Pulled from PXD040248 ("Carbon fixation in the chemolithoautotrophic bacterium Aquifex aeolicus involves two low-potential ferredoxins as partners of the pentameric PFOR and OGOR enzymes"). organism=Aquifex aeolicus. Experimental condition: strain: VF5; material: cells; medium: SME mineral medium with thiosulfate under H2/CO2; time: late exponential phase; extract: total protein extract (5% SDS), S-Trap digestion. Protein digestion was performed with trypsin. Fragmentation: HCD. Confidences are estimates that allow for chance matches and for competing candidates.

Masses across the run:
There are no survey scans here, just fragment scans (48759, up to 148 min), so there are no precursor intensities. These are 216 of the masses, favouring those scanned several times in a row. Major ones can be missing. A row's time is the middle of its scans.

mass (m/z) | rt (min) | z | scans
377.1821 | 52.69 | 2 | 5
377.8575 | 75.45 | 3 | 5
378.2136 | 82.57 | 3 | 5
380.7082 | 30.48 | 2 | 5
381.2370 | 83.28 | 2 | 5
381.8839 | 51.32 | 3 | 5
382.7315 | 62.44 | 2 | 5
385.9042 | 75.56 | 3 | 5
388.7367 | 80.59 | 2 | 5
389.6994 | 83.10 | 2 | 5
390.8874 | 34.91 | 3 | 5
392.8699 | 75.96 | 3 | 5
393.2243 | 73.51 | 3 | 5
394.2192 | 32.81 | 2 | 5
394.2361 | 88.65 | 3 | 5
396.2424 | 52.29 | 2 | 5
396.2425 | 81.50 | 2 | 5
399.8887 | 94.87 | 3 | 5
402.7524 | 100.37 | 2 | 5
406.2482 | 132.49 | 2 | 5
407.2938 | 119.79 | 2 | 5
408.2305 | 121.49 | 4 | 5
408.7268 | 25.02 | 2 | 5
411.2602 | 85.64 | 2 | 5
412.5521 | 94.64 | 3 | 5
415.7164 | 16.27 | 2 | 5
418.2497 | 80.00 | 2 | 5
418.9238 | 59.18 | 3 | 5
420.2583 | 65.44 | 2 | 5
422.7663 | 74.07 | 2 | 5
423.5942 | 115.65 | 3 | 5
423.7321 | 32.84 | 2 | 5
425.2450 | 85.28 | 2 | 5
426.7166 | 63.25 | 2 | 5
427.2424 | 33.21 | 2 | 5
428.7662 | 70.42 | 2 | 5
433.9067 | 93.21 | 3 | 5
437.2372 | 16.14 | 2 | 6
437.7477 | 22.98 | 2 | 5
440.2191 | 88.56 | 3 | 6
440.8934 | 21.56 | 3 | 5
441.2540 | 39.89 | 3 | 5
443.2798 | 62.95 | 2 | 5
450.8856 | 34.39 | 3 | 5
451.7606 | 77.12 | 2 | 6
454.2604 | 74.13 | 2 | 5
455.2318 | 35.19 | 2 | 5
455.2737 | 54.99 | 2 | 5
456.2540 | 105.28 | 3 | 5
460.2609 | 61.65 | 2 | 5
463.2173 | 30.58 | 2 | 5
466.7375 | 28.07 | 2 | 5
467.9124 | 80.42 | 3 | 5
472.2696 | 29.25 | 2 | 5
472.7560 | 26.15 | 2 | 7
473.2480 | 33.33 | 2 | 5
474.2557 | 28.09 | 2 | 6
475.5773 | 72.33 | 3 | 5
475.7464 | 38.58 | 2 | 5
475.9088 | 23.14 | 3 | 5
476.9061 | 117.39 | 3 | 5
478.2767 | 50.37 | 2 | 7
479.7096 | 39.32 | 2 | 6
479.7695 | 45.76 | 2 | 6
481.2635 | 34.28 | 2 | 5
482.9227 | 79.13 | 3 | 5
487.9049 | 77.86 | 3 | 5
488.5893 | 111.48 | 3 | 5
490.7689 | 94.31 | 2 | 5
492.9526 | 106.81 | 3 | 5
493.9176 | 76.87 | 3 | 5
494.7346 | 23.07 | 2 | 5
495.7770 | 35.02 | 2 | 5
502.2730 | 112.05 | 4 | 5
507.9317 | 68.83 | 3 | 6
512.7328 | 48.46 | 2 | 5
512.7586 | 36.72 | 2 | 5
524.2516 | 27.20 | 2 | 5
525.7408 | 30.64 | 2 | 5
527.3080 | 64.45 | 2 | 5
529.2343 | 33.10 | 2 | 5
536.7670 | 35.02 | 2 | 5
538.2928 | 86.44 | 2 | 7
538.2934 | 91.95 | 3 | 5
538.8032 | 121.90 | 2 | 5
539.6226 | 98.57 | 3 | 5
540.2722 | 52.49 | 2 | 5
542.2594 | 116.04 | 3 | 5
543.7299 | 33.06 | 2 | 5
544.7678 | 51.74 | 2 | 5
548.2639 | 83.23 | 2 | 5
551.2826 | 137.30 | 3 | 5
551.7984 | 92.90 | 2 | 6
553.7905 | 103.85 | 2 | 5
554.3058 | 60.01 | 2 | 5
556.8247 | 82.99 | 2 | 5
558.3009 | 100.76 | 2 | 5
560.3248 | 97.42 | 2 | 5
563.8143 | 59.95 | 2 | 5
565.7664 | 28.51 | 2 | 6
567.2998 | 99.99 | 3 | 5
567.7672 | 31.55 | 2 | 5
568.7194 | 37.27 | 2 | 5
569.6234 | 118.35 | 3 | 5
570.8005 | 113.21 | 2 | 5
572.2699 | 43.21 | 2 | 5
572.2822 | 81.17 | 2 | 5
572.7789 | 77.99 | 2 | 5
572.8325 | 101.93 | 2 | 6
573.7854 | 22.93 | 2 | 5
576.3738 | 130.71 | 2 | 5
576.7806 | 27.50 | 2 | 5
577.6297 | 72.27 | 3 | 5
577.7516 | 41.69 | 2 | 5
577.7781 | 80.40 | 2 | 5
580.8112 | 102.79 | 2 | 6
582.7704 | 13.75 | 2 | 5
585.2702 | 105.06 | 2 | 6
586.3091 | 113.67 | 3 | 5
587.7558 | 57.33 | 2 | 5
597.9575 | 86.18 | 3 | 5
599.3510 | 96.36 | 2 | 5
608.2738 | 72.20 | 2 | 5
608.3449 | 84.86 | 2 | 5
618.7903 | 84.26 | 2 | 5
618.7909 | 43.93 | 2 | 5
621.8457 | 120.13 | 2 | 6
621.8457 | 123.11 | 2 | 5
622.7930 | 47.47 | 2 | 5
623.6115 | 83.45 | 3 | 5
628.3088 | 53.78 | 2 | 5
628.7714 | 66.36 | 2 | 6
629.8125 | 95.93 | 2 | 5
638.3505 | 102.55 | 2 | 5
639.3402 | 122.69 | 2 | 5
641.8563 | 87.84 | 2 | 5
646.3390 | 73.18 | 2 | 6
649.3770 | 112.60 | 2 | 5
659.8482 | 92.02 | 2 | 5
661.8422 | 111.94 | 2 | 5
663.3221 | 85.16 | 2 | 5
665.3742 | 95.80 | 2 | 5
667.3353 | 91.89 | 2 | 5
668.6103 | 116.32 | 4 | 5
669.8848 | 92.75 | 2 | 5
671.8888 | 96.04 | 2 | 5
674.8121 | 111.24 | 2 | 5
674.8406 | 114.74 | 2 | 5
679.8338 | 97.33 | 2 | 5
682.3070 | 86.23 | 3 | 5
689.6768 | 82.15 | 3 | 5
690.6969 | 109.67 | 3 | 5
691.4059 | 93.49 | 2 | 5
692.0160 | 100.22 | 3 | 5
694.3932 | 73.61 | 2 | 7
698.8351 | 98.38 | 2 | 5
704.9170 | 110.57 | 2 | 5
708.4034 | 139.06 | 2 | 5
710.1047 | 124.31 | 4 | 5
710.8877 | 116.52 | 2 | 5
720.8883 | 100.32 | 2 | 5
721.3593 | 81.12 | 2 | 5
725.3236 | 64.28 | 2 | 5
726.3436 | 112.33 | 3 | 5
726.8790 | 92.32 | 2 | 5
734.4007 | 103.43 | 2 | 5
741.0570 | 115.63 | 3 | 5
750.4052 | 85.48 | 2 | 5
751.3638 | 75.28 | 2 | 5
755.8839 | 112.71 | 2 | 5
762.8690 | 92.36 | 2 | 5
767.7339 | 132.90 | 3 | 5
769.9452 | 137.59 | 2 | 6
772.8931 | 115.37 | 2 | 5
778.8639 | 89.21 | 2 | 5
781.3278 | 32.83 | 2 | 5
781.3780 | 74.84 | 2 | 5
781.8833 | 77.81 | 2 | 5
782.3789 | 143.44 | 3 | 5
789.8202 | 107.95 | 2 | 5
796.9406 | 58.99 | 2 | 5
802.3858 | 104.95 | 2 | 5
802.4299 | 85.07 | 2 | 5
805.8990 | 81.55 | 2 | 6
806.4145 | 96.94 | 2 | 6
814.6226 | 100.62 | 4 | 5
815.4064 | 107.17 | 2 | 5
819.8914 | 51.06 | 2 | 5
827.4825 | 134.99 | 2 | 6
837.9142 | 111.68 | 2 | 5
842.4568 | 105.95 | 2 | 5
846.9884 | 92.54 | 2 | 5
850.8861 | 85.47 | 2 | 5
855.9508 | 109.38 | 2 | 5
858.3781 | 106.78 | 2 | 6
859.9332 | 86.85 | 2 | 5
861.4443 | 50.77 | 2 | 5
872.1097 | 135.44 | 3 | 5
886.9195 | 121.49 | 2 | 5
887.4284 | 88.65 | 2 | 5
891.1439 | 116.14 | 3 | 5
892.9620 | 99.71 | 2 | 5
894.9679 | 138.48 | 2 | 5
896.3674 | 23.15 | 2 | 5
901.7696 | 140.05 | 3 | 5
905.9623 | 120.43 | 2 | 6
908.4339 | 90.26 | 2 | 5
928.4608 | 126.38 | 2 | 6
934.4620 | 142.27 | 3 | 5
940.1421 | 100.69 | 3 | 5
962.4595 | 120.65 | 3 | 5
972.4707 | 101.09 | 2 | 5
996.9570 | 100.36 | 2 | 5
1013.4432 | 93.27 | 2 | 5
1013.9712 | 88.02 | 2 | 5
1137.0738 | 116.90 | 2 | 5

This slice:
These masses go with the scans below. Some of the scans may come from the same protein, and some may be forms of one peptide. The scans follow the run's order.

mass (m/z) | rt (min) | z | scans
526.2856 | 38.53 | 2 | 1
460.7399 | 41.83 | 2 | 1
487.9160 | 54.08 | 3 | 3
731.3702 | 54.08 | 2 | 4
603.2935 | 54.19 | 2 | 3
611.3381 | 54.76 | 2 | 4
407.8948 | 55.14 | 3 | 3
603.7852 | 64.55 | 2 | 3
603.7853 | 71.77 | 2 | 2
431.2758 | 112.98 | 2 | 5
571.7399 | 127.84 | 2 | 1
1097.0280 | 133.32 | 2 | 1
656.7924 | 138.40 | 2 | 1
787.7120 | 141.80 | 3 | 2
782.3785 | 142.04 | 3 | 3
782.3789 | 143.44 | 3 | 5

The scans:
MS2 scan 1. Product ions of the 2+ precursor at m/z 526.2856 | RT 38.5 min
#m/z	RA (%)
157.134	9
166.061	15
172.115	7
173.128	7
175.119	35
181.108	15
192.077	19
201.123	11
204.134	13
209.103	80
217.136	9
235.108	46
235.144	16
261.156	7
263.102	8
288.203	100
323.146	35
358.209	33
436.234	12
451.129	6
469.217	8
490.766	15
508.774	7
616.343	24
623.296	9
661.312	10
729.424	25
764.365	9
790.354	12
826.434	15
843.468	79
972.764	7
Identified fragments:
175.12	y1 +R
288.20	y2 +I
616.34	y5 +VND
729.42	y6 +I
843.47	y7 +N
490.77	y8^2 +H
209.10	b2 +AH
323.15	b3 +N
436.23	b4 +I
764.37	b7 +VND
826.43	y7-17
181.11	a2
Candidates:
* AHNIVNDIR	confident, 99%
Source protein: Sulfide-quinone reductase (sqr, O67931)

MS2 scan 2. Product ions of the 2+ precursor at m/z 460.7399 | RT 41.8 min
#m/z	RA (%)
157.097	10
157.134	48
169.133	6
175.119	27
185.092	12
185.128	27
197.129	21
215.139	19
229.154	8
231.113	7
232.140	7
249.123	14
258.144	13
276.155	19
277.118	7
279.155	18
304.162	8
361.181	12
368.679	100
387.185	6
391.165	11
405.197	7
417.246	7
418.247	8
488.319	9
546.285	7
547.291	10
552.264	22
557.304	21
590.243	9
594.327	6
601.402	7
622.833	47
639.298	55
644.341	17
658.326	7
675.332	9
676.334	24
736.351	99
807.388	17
Identified fragments:
276.16	y2 +EK
405.20	y3 +E
552.26	y4 +F
639.30	y5 +S
736.35	y6 +P
368.68	y6^2
807.39	y7 +A
185.13	b2 +IA
258.14	y2-18
387.19	y3-18
157.13	a2
157.10	PS-28 internal
185.09	PS internal
249.12	FE-28 internal
277.12	FE internal
590.24	PSFEE internal
Candidates:
* IAPSFEEK	confident, 99%
Source protein: Sulfide-quinone reductase (sqr, O67931)

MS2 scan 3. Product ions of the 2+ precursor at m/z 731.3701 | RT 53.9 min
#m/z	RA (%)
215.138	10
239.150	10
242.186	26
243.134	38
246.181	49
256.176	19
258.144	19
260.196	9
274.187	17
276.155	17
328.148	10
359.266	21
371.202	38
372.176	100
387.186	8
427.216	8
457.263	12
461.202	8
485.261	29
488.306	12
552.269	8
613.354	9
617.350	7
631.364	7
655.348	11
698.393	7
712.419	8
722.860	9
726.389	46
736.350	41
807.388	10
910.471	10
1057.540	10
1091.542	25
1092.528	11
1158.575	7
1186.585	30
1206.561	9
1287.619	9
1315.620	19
Relative to scan 2, this peptide measures about 541.26 Da heavier. Recurring here: scan 2's y2, y4, y6 and y7. Shifted by that mass: scan 2's b2 to 726.39 (b7 here).
Identified fragments:
276.16	y2 +EK
552.27	y4 +FE
736.35	y6 +PS
807.39	y7 +A
1091.54	y10 +GNI
1206.56	y11 +N[Deamidated]
256.18	b2 +VR
371.20	b3 +N[Deamidated]
655.35	b6 +GNI
726.39	b7 +A
910.47	b9 +PS
1057.54	b10 +F
1186.59	b11 +E
1315.62	b12 +E
258.14	y2-18
387.19	y3-18
239.15	b2-17
698.39	a7
722.86	prec-17^2
461.20	PSFE internal
Candidates:
* VRN[Deamidated]GNIAPSFEEK	confident, 98%
Source protein: Sulfide-quinone reductase (sqr, O67931)

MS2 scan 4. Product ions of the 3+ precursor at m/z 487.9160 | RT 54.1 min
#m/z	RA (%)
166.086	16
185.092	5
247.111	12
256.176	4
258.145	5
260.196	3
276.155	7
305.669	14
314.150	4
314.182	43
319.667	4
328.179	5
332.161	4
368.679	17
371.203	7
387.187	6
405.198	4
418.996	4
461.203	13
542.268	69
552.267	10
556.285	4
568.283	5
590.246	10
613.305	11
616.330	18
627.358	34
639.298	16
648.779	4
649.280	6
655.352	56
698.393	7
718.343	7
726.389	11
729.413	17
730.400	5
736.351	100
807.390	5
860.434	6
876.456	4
Same neutral mass as scan 3, in a different charge state and at about the same time. Shared peaks include that scan's b2, b3, b6, b7, y2, y4, y6 and y7.
Identified fragments:
276.16	y2 +EK
405.20	y3 +E
552.27	y4 +F
639.30	y5 +S
736.35	y6 +P
368.68	y6^2
807.39	y7 +A
256.18	b2 +VR
371.20	b3 +N[Deamidated]
542.27	b5 +GN
655.35	b6 +I
328.18	b6^2
726.39	b7 +A
258.15	y2-18
387.19	y3-18
718.34	y6-18
319.67	b6-17^2
627.36	a6
698.39	a7
185.09	PS internal
314.15	PSF-18 internal
332.16	PSF internal
461.20	PSFE internal
590.25	PSFEE internal
Candidates:
* VRN[Deamidated]GNIAPSFEEK	probable, 95%
Source protein: Sulfide-quinone reductase (sqr, O67931)

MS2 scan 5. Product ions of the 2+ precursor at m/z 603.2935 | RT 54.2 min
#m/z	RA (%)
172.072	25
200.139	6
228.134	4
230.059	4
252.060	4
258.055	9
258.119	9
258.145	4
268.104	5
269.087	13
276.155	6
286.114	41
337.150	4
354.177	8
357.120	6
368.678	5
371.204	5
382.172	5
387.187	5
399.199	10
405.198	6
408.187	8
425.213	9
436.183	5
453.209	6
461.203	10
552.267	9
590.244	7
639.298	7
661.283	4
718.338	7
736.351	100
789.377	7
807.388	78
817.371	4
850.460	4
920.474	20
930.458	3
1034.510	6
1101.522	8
Relative to scan 2, this peptide measures about 285.11 Da heavier. Recurring here: that scan's y2, y3, y4, y5, y6, y6^2 and y7.
Identified fragments:
276.16	y2 +EK
405.20	y3 +E
552.27	y4 +F
639.30	y5 +S
736.35	y6 +P
368.68	y6^2
807.39	y7 +A
920.47	y8 +I
1034.51	y9 +N
172.07	b2 +NG
286.11	b3 +N
399.20	b4 +I
258.15	y2-18
387.19	y3-18
718.34	y6-18
789.38	y7-18
268.10	b3-18
269.09	b3-17
382.17	b4-17
453.21	b5-17
258.12	a3
371.20	a4
200.14	NI-28 internal
228.13	NI internal
461.20	PSFE internal
590.24	PSFEE internal
Candidates:
* NGNIAPSFEEK	confident, 99%
Source protein: Sulfide-quinone reductase (sqr, O67931)

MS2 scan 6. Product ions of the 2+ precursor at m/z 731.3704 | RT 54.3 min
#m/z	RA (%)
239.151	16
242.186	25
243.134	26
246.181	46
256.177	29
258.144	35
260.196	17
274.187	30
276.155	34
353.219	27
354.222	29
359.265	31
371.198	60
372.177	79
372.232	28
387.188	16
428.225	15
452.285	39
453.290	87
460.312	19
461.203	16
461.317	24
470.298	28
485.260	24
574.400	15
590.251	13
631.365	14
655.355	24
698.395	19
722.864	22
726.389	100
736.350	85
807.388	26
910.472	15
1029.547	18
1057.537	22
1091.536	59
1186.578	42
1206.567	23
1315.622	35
The same neutral mass as scan 4, at another charge and at about the same time. Shared peaks include scan 4's b2, b6, b7, y2, y6 and y7.
Identified fragments:
276.16	y2 +EK
736.35	y6
807.39	y7 +A
1091.54	y10 +GNI
1206.57	y11 +N[Deamidated]
256.18	b2 +VR
428.23	b4 +N[Deamidated]G
655.36	b6 +NI
726.39	b7 +A
910.47	b9 +PS
1057.54	b10 +F
1186.58	b11 +E
1315.62	b12 +E
258.14	y2-18
387.19	y3-18
239.15	b2-17
698.40	a7
1029.55	a10
722.86	prec-17^2
461.20	PSFE internal
Candidates:
* VRN[Deamidated]GNIAPSFEEK	confident, 98%
Source protein: Sulfide-quinone reductase (sqr, O67931)

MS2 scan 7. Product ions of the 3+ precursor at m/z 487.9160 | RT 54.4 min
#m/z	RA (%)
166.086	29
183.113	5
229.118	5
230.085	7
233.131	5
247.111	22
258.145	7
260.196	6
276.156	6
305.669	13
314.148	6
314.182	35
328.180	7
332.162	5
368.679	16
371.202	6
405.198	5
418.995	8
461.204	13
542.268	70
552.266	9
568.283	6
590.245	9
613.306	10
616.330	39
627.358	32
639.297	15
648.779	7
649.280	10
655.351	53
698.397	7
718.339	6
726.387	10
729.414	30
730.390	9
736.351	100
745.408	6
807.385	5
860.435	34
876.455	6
Same precursor as scan 4 and at about the same time. The peaks in common include that scan's b7, y2, y3, y4, y5, y6, y6^2 and y7.
Identified fragments:
276.16	y2 +EK
405.20	y3 +E
552.27	y4 +F
639.30	y5 +S
736.35	y6 +P
368.68	y6^2
807.39	y7 +A
371.20	b3 +VRN[Deamidated]
542.27	b5 +GN
655.35	b6 +I
328.18	b6^2
726.39	b7 +A
258.15	y2-18
718.34	y6-18
627.36	a6
698.40	a7
314.15	PSF-18 internal
332.16	PSF internal
461.20	PSFE internal
590.25	PSFEE internal
Candidates:
* VRN[Deamidated]GNIAPSFEEK	probable, 90%
* VRNGN[Deamidated]IAPSFEEK	unlikely, 5%
Too few site-determining ions to place the modification firmly.
Source protein: Sulfide-quinone reductase (sqr, O67931)

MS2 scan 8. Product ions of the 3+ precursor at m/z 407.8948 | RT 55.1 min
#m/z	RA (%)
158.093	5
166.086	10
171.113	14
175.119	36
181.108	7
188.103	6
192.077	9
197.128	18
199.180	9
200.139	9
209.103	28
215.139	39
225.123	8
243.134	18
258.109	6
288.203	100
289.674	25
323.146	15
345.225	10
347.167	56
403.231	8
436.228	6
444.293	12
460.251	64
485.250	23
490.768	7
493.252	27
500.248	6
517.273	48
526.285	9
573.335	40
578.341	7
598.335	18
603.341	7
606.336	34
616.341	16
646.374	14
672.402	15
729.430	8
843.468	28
Compared with scan 1, the neutral mass is about 170.11 Da heavier. Recurring here: scan 1's y1, y2, y5, y6, y7 and y8^2. Shifted by that mass: that scan's b3 to 493.25 (b5 here), b4 to 606.34 (b6 here).
Identified fragments:
175.12	y1 +R
288.20	y2 +I
403.23	y3 +D
517.27	y4 +N
616.34	y5 +V
729.43	y6 +I
843.47	y7 +N
490.77	y8^2 +H
526.29	y9^2 +A
171.11	b2 +AV
493.25	b5 +AHN
606.34	b6 +I
158.09	y1-17
500.25	y4-17
598.34	y5-18
578.34	a6
181.11	AH-28 internal
209.10	AH internal
323.15	AHN internal
436.23	AHNI internal
Candidates:
* AVAHNIVNDIR	confident, 99%
Source protein: Sulfide-quinone reductase (sqr, O67931)

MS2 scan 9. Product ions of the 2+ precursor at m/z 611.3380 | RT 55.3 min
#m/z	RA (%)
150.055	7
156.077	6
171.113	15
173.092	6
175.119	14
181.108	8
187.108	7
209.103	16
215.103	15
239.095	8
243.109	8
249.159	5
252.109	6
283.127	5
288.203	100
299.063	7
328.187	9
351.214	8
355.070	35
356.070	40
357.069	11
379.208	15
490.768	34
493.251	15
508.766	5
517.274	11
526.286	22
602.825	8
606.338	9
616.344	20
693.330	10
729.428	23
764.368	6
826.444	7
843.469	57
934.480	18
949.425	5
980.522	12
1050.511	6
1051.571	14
Same neutral mass as scan 8, in a different charge state and at about the same time. Shared peaks include that scan's y1, y2, y4, y5, y6, y7, y8^2 and y9^2.
Identified fragments:
175.12	y1 +R
288.20	y2 +I
517.27	y4 +ND
616.34	y5 +V
729.43	y6 +I
843.47	y7 +N
980.52	y8 +H
490.77	y8^2
1051.57	y9 +A
526.29	y9^2
171.11	b2 +AV
379.21	b4 +AH
493.25	b5 +N
606.34	b6 +I
934.48	b9 +VND
826.44	y7-17
351.21	a4
602.83	prec-17^2
181.11	AH-28 internal
209.10	AH internal
252.11	HN internal
Candidates:
* AVAHNIVNDIR	confident, 99%
Source protein: Sulfide-quinone reductase (sqr, O67931)

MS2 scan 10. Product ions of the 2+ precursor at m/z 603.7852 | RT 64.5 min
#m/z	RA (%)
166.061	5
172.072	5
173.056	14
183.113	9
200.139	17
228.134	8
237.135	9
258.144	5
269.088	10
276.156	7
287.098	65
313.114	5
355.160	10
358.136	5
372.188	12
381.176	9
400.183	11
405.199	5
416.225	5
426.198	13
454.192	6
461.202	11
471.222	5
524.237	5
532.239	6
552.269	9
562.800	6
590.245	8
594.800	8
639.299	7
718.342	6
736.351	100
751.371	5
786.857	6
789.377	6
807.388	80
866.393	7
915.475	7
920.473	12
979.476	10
Against scan 5, this peptide measures about 0.98 Da heavier. Shared peaks include that scan's y2, y3, y4, y5, y6, y7 and y8. Shifted by that mass: scan 5's b2 to 173.06, b3 to 287.10, b4 to 400.18.
Identified fragments:
276.16	y2 +EK
405.20	y3 +E
552.27	y4 +F
639.30	y5 +S
736.35	y6 +P
807.39	y7 +A
920.47	y8 +I
173.06	b2 +N[Deamidated]G
287.10	b3 +N
400.18	b4 +I
471.22	b5 +A
258.14	y2-18
718.34	y6-18
789.38	y7-18
269.09	b3-18
454.19	b5-17
372.19	a4
172.07	GN internal
200.14	NI-28 internal
228.13	NI internal
461.20	PSFE internal
590.25	PSFEE internal
Candidates:
* N[Deamidated]GNIAPSFEEK	likely, 80%
* NGN[Deamidated]IAPSFEEK	unlikely, 15%
Too few site-determining ions to place the modification firmly.
Source protein: Sulfide-quinone reductase (sqr, O67931)

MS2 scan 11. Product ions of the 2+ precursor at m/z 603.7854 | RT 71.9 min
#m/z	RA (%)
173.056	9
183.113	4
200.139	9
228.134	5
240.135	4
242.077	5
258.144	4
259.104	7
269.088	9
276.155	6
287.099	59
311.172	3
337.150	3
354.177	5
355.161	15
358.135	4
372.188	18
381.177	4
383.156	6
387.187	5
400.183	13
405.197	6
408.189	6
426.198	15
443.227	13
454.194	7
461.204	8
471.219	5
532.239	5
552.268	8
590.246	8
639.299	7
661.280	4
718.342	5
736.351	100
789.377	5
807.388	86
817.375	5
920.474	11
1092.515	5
Against scan 5, the neutral mass is about 0.98 Da heavier. The peaks in common include scan 5's y2, y3, y4, y5, y6, y7 and y8. Shifted by that mass: scan 5's b2 to 173.06, b3 to 287.10, b4 to 400.18.
Identified fragments:
276.16	y2 +EK
405.20	y3 +E
552.27	y4 +F
639.30	y5 +S
736.35	y6 +P
807.39	y7 +A
920.47	y8 +I
173.06	b2 +N[Deamidated]G
287.10	b3 +N
400.18	b4 +I
471.22	b5 +A
258.14	y2-18
387.19	y3-18
718.34	y6-18
789.38	y7-18
269.09	b3-18
383.16	b4-17
454.19	b5-17
259.10	a3
372.19	a4
443.23	a5
200.14	NI-28 internal
228.13	NI internal
461.20	PSFE internal
590.25	PSFEE internal
Candidates:
* N[Deamidated]GNIAPSFEEK	likely, 80%
* NGN[Deamidated]IAPSFEEK	unlikely, 15%
Too few site-determining ions to place the modification firmly.
Source protein: Sulfide-quinone reductase (sqr, O67931)

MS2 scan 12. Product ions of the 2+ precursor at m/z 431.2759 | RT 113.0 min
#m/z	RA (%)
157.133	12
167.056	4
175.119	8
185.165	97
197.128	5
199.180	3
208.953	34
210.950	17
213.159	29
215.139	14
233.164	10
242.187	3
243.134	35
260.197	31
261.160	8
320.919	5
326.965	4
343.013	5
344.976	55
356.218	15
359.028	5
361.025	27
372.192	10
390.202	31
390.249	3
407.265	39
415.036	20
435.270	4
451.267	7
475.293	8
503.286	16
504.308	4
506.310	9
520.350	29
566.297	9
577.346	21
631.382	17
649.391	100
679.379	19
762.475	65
Identified fragments:
260.20	y2 +LK
407.27	y3 +F
520.35	y4 +I
649.39	y5 +E
762.48	y6 +L
213.16	b2 +VL
242.19	y2-18
631.38	y5-18
185.17	a2
215.14	LE-28 internal
233.16	IF-28 internal
243.13	LE internal
261.16	IF internal
356.22	LEI internal
372.19	EIF-18 internal
390.20	EIF internal
503.29	LEIF internal
Candidates:
* VLEIFLK	confident, 99%
Source protein: Sulfide-quinone reductase (sqr, O67931)

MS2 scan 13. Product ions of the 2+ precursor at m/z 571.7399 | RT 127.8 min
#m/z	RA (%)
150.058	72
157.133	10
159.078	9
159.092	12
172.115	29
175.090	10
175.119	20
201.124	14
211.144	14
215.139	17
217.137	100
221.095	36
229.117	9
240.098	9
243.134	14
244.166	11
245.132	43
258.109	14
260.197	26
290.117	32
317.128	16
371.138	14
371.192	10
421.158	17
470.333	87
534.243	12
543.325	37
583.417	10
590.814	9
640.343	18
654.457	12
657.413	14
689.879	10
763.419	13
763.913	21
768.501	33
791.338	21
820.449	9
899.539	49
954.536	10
Identified fragments:
150.06	y1 +M
221.10	y2 +A
159.08	b2 +TG
290.12	b3 +M
421.16	b4 +M
534.24	b5 +I
791.34	b7 +EQ
371.19	IEQ internal
Candidates:
* TGMMIEQMAM	confident, 99%
Source protein: Sulfide-quinone reductase (sqr, O67931)

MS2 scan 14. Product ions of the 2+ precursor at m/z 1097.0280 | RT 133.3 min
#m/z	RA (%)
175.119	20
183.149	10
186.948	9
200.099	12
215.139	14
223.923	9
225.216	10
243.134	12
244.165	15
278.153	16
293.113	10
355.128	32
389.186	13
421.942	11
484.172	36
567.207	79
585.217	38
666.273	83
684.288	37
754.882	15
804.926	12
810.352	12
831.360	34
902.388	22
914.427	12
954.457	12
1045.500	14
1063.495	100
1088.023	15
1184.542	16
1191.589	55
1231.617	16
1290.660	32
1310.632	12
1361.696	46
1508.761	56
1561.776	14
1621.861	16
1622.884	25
Identified fragments: -
Candidates: none found

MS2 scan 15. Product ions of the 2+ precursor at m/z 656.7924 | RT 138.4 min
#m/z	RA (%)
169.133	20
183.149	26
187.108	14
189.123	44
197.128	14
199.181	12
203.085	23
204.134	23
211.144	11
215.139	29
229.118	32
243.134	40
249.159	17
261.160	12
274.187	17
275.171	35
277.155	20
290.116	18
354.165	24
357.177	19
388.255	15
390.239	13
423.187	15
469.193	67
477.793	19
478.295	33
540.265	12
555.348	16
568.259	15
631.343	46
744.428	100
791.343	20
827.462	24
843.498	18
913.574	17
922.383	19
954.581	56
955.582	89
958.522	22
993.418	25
Identified fragments:
189.12	y2 +AV
290.12	b3 +TGM
791.34	b7
922.38	b8 +M
993.42	b9 +A
Candidates:
* TGMMIEQMAMAV	probable, 85%
Source protein: Sulfide-quinone reductase (sqr, O67931)

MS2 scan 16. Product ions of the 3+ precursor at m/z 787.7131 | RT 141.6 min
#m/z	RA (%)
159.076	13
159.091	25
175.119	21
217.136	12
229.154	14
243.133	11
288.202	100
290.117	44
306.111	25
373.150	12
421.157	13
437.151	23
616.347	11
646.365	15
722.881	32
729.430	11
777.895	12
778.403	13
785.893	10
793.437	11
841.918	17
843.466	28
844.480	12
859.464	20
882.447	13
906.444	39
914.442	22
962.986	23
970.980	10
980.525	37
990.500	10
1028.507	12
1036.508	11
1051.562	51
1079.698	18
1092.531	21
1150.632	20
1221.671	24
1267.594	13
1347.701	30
Identified fragments:
175.12	y1 +R
288.20	y2 +I
729.43	y6
843.47	y7 +N
980.53	y8 +H
1051.56	y9 +A
1150.63	y10 +V
1221.67	y11 +A
777.90	y14^2 +MAM
841.92	y15^2 +Q
906.44	y16^2 +E
962.99	y17^2 +I
1028.51	y18^2 +M
159.08	b2 +TG
306.11	b3 +M[Oxidation]
437.15	b4 +M
373.15	b4-64
243.13	IE internal
778.40	y14^2 iso1
Candidates:
* TGM[Oxidation]MIEQMAMAVAHNIVNDIR	possible, 45%
* TGMM[Oxidation]IEQMAMAVAHNIVNDIR	unlikely, 35%
* TGMMIEQM[Oxidation]AMAVAHNIVNDIR	unlikely, 10%
* TGMMIEQMAM[Oxidation]AVAHNIVNDIR	unlikely, 10%
Too few site-determining ions to place the modification firmly.
Source protein: Sulfide-quinone reductase (sqr, O67931)

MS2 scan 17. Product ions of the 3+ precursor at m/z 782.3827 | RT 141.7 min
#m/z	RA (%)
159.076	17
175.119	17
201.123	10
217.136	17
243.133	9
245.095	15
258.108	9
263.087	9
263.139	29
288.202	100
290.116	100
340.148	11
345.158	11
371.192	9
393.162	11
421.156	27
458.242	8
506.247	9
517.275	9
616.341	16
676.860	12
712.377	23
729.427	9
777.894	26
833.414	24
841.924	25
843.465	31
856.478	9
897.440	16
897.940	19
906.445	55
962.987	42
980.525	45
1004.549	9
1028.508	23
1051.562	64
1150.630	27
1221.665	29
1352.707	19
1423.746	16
Relative to scan 8, this peptide measures about 1123.46 Da heavier. Recurring here: scan 8's y1, y2, y4, y5, y6 and y7.
Identified fragments:
175.12	y1 +R
288.20	y2 +I
517.28	y4 +ND
616.34	y5 +V
729.43	y6 +I
843.47	y7 +N
980.53	y8 +H
1051.56	y9 +A
1150.63	y10 +V
1221.67	y11 +A
1352.71	y12 +M
676.86	y12^2
1423.75	y13 +A
712.38	y13^2
777.89	y14^2 +M
841.92	y15^2 +Q
906.45	y16^2 +E
962.99	y17^2 +I
1028.51	y18^2 +M
159.08	b2 +TG
290.12	b3 +M
421.16	b4 +M
833.41	y15-17^2
897.44	y16-18^2
897.94	y16-17^2
393.16	a4
243.13	IE internal
258.11	EQ internal
263.09	MM internal
371.19	IEQ internal
Candidates:
* TGMMIEQMAMAVAHNIVNDIR	confident, 99%
Source protein: Sulfide-quinone reductase (sqr, O67931)

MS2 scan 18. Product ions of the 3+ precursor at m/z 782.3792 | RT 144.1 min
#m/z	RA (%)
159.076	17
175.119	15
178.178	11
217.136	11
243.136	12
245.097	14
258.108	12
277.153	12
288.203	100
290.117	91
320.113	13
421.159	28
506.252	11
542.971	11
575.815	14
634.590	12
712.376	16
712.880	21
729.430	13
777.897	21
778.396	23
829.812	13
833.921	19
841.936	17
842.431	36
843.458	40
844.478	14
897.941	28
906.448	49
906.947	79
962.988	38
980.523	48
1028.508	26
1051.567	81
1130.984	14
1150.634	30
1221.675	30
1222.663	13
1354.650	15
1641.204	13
The same precursor as scan 17, but 2 min later. Recurring here: that scan's y10, y11, y13^2, y14^2, y15^2, y16^2, y17^2 and y18^2.
Identified fragments:
175.12	y1 +R
288.20	y2 +I
729.43	y6
843.46	y7 +N
980.52	y8 +H
1051.57	y9 +A
1150.63	y10 +V
575.82	y10^2
1221.68	y11 +A
712.38	y13^2 +AM
777.90	y14^2 +M
841.94	y15^2 +Q
906.45	y16^2 +E
962.99	y17^2 +I
1028.51	y18^2 +M
159.08	b2 +TG
290.12	b3 +M
421.16	b4 +M
897.94	y16-17^2
258.11	EQ internal
712.88	y13^2 iso1
778.40	y14^2 iso1
906.95	y16^2 iso1
Candidates:
* TGMMIEQMAMAVAHNIVNDIR	confident, 99%
Source protein: Sulfide-quinone reductase (sqr, O67931)

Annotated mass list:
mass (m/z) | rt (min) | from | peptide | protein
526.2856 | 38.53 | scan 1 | AHNIVNDIR | sqr
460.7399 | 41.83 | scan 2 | IAPSFEEK | sqr
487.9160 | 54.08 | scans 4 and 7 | VRN[Deamidated]GNIAPSFEEK | sqr
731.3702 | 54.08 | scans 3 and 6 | VRN[Deamidated]GNIAPSFEEK | sqr
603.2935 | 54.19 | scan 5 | NGNIAPSFEEK | sqr
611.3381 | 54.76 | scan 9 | AVAHNIVNDIR | sqr
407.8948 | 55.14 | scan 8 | AVAHNIVNDIR | sqr
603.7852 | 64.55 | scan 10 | N[Deamidated]GNIAPSFEEK (site uncertain) | sqr
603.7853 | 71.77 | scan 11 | N[Deamidated]GNIAPSFEEK (site uncertain) | sqr
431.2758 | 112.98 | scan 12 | VLEIFLK | sqr
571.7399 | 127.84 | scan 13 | TGMMIEQMAM | sqr
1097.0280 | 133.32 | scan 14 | unknown | -
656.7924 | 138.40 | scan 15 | TGMMIEQMAMAV | sqr
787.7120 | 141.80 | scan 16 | TGM[Oxidation]MIEQMAMAVAHNIVNDIR (site uncertain) | sqr
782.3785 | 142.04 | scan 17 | TGMMIEQMAMAVAHNIVNDIR | sqr
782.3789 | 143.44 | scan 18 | TGMMIEQMAMAVAHNIVNDIR | sqr

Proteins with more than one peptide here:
- Scans 1, 2, 3, 4, 5, 6, 7, 8, 9, 10, 11, 12, 13, 15, 16, 17 and 18: 9 peptides of Sulfide-quinone reductase (sqr, O67931). These scans cover residues 313-333 and 393-412 of its 430 residues.